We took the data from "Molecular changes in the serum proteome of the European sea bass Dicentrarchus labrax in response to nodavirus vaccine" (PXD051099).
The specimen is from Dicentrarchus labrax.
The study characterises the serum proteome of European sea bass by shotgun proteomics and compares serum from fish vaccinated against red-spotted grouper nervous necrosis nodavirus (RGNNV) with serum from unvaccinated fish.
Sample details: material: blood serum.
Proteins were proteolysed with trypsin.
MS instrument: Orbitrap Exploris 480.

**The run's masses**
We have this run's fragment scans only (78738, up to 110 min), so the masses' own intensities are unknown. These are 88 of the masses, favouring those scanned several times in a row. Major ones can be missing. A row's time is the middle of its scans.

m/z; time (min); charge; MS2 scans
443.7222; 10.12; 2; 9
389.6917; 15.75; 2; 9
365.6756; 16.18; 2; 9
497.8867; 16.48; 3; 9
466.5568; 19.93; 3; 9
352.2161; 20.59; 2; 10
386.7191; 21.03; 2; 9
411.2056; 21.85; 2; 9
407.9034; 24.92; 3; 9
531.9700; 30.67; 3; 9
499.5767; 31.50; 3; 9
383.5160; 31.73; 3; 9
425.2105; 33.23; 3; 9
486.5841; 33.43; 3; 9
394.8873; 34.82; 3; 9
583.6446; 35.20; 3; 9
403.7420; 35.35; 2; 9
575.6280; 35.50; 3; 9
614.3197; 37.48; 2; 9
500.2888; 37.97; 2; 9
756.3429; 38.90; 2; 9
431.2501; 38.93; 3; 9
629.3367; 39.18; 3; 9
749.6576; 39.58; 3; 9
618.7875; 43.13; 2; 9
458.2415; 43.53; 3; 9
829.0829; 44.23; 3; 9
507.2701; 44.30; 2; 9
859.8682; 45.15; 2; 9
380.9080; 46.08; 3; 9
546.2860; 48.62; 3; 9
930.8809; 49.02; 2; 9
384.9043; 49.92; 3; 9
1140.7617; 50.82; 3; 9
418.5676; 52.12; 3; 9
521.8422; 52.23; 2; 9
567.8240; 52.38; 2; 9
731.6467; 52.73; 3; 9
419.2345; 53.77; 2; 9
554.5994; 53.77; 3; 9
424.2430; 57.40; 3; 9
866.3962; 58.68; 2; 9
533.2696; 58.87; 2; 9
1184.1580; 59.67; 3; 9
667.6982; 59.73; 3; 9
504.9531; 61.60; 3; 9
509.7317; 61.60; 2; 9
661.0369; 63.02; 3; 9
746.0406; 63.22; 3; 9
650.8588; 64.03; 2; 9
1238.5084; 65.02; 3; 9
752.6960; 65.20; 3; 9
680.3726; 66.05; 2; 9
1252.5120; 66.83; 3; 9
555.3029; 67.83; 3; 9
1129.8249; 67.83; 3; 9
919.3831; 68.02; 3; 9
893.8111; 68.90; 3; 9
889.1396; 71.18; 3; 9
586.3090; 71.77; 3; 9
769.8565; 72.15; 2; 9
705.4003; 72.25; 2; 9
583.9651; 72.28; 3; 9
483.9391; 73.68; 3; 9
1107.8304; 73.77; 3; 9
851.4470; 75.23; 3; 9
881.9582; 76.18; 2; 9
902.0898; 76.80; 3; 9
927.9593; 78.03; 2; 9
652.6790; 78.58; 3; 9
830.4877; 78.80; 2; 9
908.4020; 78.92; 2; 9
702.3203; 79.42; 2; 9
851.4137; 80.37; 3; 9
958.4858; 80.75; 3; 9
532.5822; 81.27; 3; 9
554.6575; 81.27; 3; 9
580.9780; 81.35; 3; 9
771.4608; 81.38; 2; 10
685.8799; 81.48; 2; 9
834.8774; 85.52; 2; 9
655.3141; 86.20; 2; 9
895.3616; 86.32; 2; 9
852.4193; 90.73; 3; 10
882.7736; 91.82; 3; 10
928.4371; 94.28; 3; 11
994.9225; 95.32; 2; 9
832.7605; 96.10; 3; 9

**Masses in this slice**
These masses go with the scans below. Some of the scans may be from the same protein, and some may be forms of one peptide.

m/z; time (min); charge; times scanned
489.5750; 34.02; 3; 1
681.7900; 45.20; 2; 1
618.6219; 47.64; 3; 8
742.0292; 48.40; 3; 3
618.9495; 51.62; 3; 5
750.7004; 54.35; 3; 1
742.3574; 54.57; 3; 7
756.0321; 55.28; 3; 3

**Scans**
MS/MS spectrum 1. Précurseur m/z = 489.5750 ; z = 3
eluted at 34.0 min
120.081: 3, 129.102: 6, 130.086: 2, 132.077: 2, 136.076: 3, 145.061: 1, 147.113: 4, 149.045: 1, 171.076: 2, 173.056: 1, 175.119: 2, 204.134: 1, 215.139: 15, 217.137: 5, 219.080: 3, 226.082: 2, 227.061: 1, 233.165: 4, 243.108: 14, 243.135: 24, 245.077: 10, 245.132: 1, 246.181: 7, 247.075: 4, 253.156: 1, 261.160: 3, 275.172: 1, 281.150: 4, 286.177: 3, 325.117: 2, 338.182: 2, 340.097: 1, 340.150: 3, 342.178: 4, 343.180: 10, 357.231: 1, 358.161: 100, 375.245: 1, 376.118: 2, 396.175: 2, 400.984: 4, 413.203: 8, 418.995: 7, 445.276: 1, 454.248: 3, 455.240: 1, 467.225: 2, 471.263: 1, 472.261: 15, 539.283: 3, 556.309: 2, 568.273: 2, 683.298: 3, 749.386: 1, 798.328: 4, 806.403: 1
Annotated peaks:
y1	175.119
y2	338.182
y3	467.225
y4	568.273
y5	683.298
y6	798.328
b5	556.309
b5-NH3	539.283
immonium Y	136.076
Likeliest peptide: KALDQLDDTEYR
ID confidence: highly likely, 90%
From: Apolipoprotein A-I (LOC127362115, A0A8P4GDQ8)

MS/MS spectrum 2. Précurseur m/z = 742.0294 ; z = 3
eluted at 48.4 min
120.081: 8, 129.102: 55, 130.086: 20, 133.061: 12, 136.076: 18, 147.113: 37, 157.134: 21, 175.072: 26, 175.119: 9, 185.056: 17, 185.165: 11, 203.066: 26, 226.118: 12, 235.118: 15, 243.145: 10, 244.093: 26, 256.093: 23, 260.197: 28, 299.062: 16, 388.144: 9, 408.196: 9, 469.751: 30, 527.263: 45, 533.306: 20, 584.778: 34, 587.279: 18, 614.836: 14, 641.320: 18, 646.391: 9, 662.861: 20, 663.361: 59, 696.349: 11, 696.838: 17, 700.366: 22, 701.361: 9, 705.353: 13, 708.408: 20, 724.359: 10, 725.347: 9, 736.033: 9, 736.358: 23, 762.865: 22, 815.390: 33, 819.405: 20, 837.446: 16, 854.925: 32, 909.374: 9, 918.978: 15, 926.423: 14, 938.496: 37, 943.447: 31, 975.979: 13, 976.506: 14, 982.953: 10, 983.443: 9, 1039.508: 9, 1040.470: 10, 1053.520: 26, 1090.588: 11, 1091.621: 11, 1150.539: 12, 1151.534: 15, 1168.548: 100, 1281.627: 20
Annotated peaks:
y1	147.113
y2	260.197
y5	708.408
y6	837.446
y7	938.496
y7++	469.751
y8	1053.520
y8++	527.263
y9	1168.548
y9++	584.778
y10	1281.627
y10++	641.320
y11++	705.353
y12++	762.865
y13++	819.405
y14++	854.925
y15++	918.978
b2	203.066
b4	388.144
b6	587.279
b7	700.366
b8	815.390
b8++	408.196
b9	943.447
b17++	982.953
y1-H2O	129.102
y1-NH3	130.086
y9-H2O	1150.539
y9-NH3	1151.534
y11-H2O++	696.349
y11-NH3++	696.838
b2-H2O	185.056
b3-H2O	256.093
b9-NH3	926.423
a2	175.072
precursor-H2O+++	736.033
precursor-NH3+++	736.358
NK internal	243.145
DQ internal	244.093
immonium Y	136.076
Likeliest peptide: DSANKALDQLDDTEYRELK
ID confidence: almost certain, 99%
From: Apolipoprotein A-I (LOC127362115, A0A8P4GDQ8)

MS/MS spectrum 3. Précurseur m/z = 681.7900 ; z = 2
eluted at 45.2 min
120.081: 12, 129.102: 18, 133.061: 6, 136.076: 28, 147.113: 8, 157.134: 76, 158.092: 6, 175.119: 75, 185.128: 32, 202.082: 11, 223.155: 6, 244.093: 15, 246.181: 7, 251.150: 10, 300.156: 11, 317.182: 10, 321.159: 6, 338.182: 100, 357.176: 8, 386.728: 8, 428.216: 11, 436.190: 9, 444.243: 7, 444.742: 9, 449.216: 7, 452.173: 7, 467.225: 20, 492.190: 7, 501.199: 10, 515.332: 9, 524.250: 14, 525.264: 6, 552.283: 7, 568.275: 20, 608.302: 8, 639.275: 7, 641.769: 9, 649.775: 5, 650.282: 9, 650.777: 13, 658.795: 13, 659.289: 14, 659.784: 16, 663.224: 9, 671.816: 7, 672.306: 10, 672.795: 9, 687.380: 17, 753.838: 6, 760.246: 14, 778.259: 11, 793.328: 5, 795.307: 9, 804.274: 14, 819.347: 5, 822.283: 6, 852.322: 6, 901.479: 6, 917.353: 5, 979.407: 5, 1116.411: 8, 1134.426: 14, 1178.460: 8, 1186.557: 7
Compared with scan 1, this peptide measures about 104.14 Da lighter. Shared peaks include that scan's y1, y2, y3 and y4.
Annotated peaks:
y1	175.119
y2	338.182
y3	467.225
y4	568.275
y6	822.283
y9	1178.460
b2	185.128
b3	300.156
b4	428.216
b7	795.307
y1-NH3	158.092
y2-NH3	321.159
y3-H2O	449.216
y6-H2O	804.274
y7-H2O	917.353
a2	157.134
DQ internal	244.093
LDQ internal	357.176
immonium Y	136.076
Likeliest peptide: ALDQLDDTEYR with an aluminium ion in place of three protons (+23.958 Da); the site is not settled
ID confidence: highly likely, 90%
From: Apolipoprotein A-I (LOC127362115, A0A8P4GDQ8)

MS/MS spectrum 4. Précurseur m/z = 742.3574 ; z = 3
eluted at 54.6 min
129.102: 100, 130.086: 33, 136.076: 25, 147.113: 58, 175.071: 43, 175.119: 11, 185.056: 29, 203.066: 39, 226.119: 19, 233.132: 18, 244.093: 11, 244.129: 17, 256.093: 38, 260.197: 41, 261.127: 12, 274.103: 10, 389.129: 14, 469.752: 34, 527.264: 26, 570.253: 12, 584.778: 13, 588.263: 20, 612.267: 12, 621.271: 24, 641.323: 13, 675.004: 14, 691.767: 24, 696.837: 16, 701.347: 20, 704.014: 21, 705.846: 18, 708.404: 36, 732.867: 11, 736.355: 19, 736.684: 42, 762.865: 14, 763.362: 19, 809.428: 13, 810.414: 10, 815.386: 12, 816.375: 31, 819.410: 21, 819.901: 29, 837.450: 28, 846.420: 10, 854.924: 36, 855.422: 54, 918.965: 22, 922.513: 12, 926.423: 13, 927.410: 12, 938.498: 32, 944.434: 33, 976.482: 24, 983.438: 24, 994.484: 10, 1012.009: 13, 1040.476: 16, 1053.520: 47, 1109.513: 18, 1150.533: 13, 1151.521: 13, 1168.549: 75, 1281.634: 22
Compared with scan 2, the neutral mass is about 0.98 Da heavier. Recurring here: scan 2's y9, y9++, y10, y10++, y12++, y13++, y14++ and y15++. Shifted by that mass: that scan's b4 to 389.129, b6 to 588.263, b7 to 701.347, b8 to 816.375, b9 to 944.434.
Annotated peaks:
y1	147.113
y2	260.197
y5	708.404
y6	837.450
y7	938.498
y7++	469.752
y8	1053.520
y8++	527.264
y9	1168.549
y9++	584.778
y10	1281.634
y10++	641.323
y12++	762.865
y13++	819.410
y14++	854.924
y15++	918.965
y16++	976.482
y17++	1012.009
y17+++	675.004
y18+++	704.014
b2	203.066
b3	274.103
b4	389.129
b6	588.263
b7	701.347
b8	816.375
b9	944.434
b17++	983.438
y1-H2O	129.102
y1-NH3	130.086
y9-H2O	1150.533
y9-NH3	1151.521
y11-NH3++	696.837
b2-H2O	185.056
b3-H2O	256.093
b6-H2O	570.253
b9-H2O	926.423
b9-NH3	927.410
a2	175.071
precursor-H2O+++	736.355
precursor-NH3+++	736.684
DQ internal	244.093
N(+0.98)K internal	244.129
immonium Y	136.076
y12++ M+1	763.362
y14++ M+1	855.422
Likeliest peptide: DSAN(+0.98)KALDQLDDTEYRELK
ID confidence: almost certain, 99%
From: Apolipoprotein A-I (LOC127362115, A0A8P4GDQ8)

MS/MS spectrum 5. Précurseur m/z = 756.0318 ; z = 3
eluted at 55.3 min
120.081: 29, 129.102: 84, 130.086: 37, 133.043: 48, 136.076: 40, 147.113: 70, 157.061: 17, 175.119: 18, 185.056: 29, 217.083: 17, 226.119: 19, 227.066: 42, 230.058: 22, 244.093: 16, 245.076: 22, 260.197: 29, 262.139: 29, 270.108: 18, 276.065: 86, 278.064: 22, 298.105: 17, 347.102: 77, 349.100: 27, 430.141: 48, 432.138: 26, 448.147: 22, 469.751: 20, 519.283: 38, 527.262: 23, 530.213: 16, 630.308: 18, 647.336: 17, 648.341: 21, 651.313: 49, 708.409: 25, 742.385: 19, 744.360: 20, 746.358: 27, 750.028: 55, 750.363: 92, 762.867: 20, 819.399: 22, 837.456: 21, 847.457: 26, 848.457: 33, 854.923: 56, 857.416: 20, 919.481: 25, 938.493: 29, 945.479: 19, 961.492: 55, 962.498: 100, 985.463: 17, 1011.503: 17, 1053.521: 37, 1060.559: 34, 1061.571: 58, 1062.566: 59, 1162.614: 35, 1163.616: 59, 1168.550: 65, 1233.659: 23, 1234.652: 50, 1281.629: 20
Relative to scan 2, this peptide measures about 42.01 Da heavier. Shared peaks include scan 2's y7++, y8, y8++, y9, y10, y12++, y13++ and y14++. Moved by the same mass: scan 2's b2 to 245.076, b7 to 742.385, b8 to 857.416, b9 to 985.463.
Annotated peaks:
y1	147.113
y2	260.197
y5	708.409
y6	837.456
y7	938.493
y7++	469.751
y8	1053.521
y8++	527.262
y9	1168.550
y10	1281.629
y12++	762.867
y13++	819.399
y14++	854.923
y17++	1011.503
b2	245.076
b7	742.385
b8	857.416
b9	985.463
y1-H2O	129.102
y1-NH3	130.086
b2-H2O	227.066
b3-H2O	298.105
a2	217.083
precursor-H2O+++	750.028
precursor-NH3+++	750.363
immonium Y	136.076
Likeliest peptide: (+42.01)-DSANKALDQLDDTEYRELK
ID confidence: highly likely, 85%
Close rivals: other (less likely, 15%)
From: Apolipoprotein A-I (LOC127362115, A0A8P4GDQ8)

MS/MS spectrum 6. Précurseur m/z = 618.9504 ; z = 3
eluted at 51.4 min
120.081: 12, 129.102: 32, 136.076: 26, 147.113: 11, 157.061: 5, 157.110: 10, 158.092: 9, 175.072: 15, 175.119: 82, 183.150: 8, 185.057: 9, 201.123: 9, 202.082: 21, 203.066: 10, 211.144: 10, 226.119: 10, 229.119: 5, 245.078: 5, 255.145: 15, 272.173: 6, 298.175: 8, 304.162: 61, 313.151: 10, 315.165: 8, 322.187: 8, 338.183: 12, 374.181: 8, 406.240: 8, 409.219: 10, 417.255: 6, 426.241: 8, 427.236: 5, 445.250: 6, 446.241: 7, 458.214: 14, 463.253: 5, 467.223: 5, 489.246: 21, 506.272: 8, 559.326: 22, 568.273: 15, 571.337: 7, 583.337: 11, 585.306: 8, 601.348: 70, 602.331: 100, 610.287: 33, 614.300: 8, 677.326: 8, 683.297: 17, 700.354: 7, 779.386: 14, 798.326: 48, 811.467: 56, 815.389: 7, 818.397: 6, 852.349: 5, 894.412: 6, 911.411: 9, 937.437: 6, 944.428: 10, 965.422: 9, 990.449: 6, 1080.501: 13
Against scan 4, this peptide measures about 370.22 Da lighter. The peaks in common include scan 4's b2 and b9. Moved by the same mass: that scan's y5 to 338.183 (y2 here), y6 to 467.223 (y3 here), y7 to 568.273 (y4 here), y8 to 683.297 (y5 here), y9 to 798.326 (y6 here).
Annotated peaks:
y1	175.119
y2	338.183
y3	467.223
y4	568.273
y5	683.297
y6	798.326
y7	911.411
b2	203.066
b8	815.389
b9	944.428
y1-H2O	157.110
y1-NH3	158.092
b2-H2O	185.057
a2	175.072
immonium Y	136.076
Likeliest peptide: DSANKALDQ(+0.98)LDDTEYR
ID confidence: highly likely, 95%
From: Apolipoprotein A-I (LOC127362115, A0A8P4GDQ8)

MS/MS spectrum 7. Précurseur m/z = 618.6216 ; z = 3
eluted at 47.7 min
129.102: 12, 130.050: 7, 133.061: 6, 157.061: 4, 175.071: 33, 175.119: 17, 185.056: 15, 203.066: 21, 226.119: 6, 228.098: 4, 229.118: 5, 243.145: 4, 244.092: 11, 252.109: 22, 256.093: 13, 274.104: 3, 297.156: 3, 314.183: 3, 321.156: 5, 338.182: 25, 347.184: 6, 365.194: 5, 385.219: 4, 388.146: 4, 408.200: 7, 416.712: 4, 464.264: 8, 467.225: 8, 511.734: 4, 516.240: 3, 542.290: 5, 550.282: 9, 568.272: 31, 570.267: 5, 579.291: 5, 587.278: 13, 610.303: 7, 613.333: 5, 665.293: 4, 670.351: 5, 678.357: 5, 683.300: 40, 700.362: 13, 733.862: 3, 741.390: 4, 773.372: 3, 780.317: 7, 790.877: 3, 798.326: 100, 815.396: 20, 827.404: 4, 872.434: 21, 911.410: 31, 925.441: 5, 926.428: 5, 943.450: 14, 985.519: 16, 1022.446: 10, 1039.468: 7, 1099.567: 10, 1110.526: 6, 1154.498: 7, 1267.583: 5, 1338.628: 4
Relative to scan 6, this peptide measures about 0.99 Da lighter. Shared peaks include scan 6's b8, y1, y2, y3, y4, y5, y6 and y7. Shifted by that mass: scan 6's b9 to 943.450.
Annotated peaks:
y1	175.119
y2	338.182
y3	467.225
y4	568.272
y5	683.300
y6	798.326
y7	911.410
y8	1039.468
y9	1154.498
y10	1267.583
y11	1338.628
y12++	733.862
y13++	790.877
b2	203.066
b3	274.104
b4	388.146
b5	516.240
b6	587.278
b7	700.362
b8	815.396
b8++	408.200
b9	943.450
y2-NH3	321.156
y5-H2O	665.293
y6-H2O	780.317
y8-NH3	1022.446
b2-H2O	185.056
b3-H2O	256.093
b9-H2O	925.441
b9-NH3	926.428
a2	175.071
LD internal	229.118
NK internal	243.145
DQ internal	244.092
ANK internal	314.183
ANKA internal	385.219
Likeliest peptide: DSANKALDQLDDTEYR
ID confidence: almost certain, 99%
From: Apolipoprotein A-I (LOC127362115, A0A8P4GDQ8)

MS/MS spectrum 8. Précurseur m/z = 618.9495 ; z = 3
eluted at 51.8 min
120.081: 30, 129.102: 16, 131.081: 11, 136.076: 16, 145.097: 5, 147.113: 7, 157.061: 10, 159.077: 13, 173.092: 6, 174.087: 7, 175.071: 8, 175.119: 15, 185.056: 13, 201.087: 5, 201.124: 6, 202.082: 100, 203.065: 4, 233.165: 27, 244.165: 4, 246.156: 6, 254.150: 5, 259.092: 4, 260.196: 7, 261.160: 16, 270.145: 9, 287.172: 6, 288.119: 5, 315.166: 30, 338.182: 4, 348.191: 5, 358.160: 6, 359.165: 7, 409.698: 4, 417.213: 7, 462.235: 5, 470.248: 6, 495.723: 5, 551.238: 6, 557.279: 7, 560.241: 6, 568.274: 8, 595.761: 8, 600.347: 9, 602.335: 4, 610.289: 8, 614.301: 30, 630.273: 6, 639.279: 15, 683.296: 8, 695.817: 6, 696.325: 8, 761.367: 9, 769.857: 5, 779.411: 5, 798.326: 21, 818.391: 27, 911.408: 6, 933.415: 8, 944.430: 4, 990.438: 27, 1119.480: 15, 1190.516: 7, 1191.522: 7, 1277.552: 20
Annotated peaks:
y1	175.119
y2	338.182
y4	568.274
y5	683.296
y6	798.326
y7	911.408
b2	203.065
b9	944.430
y4-NH3	551.238
b2-H2O	185.056
a2	175.071
immonium Y	136.076
Likeliest peptide: DSAN(+0.98)KALDQLDDTEYR
ID confidence: about even, 45%
Close rivals: DSANKALDQ(+0.98)LDDTEYR (less likely, 35%); other (less likely, 20%)
From: Apolipoprotein A-I (LOC127362115, A0A8P4GDQ8)

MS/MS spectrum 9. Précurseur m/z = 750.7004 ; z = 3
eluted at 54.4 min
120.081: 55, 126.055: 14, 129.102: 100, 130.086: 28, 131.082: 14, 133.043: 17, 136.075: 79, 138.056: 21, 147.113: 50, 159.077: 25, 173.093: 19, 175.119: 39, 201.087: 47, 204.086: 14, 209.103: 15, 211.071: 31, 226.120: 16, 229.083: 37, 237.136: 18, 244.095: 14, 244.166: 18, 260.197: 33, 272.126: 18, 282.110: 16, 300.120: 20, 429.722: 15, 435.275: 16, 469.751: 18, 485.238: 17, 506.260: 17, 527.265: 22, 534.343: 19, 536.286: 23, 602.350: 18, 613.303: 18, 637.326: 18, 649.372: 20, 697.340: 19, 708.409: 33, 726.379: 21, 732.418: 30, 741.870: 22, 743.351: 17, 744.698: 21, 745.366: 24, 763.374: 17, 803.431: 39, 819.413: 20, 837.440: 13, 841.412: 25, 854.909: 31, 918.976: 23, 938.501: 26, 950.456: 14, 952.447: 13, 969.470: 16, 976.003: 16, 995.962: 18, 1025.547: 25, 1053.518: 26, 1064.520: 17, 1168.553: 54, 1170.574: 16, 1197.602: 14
Relative to scan 2, this peptide measures about 26.01 Da heavier. Recurring here: that scan's y7, y7++, y8, y8++, y9, y13++, y14++ and y15++. Moved by the same mass: that scan's b2 to 229.083, b6 to 613.303, b7 to 726.379, b8 to 841.412, b9 to 969.470.
Annotated peaks:
y1	147.113
y2	260.197
y5	708.409
y6	837.440
y7	938.501
y7++	469.751
y8	1053.518
y8++	527.265
y9	1168.553
y13++	819.413
y14++	854.909
y15++	918.976
y16++	976.003
b2	229.083
b3	300.120
b6	613.303
b7	726.379
b8	841.412
b9	969.470
b9++	485.238
b11	1197.602
b17++	995.962
y1-H2O	129.102
y1-NH3	130.086
b2-H2O	211.071
b3-H2O	282.110
b9-NH3	952.447
b10-H2O	1064.520
a2	201.087
a3	272.126
precursor-H2O+++	744.698
SA-CO internal	131.082
SA internal	159.077
DQ internal	244.095
immonium Y	136.075
Likeliest peptide: (+26.02)-DSANKALDQLDDTEYRELK
ID confidence: more likely than not, 80%
Close rivals: other (less likely, 20%)
From: Apolipoprotein A-I (LOC127362115, A0A8P4GDQ8), if the peptide is right

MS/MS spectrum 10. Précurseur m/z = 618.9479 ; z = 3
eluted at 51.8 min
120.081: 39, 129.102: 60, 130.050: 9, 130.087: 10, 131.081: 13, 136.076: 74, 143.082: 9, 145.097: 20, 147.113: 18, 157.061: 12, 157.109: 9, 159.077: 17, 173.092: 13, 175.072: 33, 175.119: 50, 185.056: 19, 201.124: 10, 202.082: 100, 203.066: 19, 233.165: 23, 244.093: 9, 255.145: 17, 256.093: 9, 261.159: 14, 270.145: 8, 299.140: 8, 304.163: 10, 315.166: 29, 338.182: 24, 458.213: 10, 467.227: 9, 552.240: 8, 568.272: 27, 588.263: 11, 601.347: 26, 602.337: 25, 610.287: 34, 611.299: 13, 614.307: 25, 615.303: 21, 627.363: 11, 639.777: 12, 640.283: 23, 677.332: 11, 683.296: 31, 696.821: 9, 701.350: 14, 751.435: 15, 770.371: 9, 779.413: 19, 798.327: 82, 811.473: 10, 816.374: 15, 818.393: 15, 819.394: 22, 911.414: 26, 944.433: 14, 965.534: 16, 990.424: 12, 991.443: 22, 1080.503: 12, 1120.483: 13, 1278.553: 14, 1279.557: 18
The same precursor as scan 6 and at about the same time. A modification may sit on another residue here, which would move the fragments between the two sites. The peaks in common include that scan's b9, y1, y2, y3, y4, y5, y6 and y7.
Annotated peaks:
y1	175.119
y2	338.182
y3	467.227
y4	568.272
y5	683.296
y6	798.327
y7	911.414
b2	203.066
b6	588.263
b7	701.350
b8	816.374
b9	944.433
y1-H2O	157.109
b2-H2O	185.056
b3-H2O	256.093
a2	175.072
AN(+0.98)K internal	315.166
immonium Y	136.076
Likeliest peptide: DSAN(+0.98)KALDQLDDTEYR
ID confidence: highly likely, 95%
From: Apolipoprotein A-I (LOC127362115, A0A8P4GDQ8)

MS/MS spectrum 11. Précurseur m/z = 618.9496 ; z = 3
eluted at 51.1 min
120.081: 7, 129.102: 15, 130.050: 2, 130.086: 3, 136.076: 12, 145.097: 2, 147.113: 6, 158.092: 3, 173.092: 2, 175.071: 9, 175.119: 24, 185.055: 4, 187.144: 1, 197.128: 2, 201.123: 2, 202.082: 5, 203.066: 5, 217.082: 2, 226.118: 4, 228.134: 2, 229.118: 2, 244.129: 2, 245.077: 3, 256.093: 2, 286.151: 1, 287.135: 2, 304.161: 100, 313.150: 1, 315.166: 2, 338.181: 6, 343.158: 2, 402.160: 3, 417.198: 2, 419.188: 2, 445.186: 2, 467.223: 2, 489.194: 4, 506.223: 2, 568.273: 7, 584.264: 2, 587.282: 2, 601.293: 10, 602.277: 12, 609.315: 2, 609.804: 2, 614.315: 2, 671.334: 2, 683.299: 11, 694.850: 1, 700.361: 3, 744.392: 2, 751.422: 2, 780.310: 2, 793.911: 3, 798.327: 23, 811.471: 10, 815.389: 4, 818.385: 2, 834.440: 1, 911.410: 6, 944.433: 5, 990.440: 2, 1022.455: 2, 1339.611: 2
Same precursor as scan 6 and at about the same time. Shared peaks include that scan's b9, y1, y2, y3, y4, y5, y6 and y7.
Annotated peaks:
y1	175.119
y2	338.181
y3	467.223
y4	568.273
y5	683.299
y6	798.327
y7	911.410
y11	1339.611
b2	203.066
b6	587.282
b7	700.361
b8	815.389
b9	944.433
y1-NH3	158.092
y6-H2O	780.310
y14-NH3++	818.385
b2-H2O	185.055
b3-H2O	256.093
a2	175.071
immonium Y	136.076
Likeliest peptide: DSANKALDQ(+0.98)LDDTEYR
ID confidence: almost certain, 99%
From: Apolipoprotein A-I (LOC127362115, A0A8P4GDQ8)

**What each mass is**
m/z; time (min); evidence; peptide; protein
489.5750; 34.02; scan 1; KALDQLDDTEYR; Apolipoprotein A-I (A0A8P4GDQ8)
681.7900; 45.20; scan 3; ALDQLDDTEYR and an aluminium ion in place of three protons (+23.958 Da), position not fixed by the fragments; Apolipoprotein A-I (A0A8P4GDQ8)
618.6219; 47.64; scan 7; DSANKALDQLDDTEYR; Apolipoprotein A-I (A0A8P4GDQ8)
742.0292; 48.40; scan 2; DSANKALDQLDDTEYRELK; Apolipoprotein A-I (A0A8P4GDQ8)
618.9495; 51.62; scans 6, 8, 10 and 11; DSANKALDQ(+0.98)LDDTEYR; Apolipoprotein A-I (A0A8P4GDQ8)
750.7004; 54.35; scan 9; (+26.02)-DSANKALDQLDDTEYRELK (uncertain); Apolipoprotein A-I (A0A8P4GDQ8), if the peptide is right
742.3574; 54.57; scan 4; DSAN(+0.98)KALDQLDDTEYRELK; Apolipoprotein A-I (A0A8P4GDQ8)
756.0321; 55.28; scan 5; (+42.01)-DSANKALDQLDDTEYRELK; Apolipoprotein A-I (A0A8P4GDQ8)

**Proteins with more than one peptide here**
- Scans 1, 2, 3, 4, 5, 6, 7, 8, 10 and 11: 4 peptides of Apolipoprotein A-I (LOC127362115, A0A8P4GDQ8). These scans cover residues 45-63 of its 263 residues. Scan 9 may belong here too.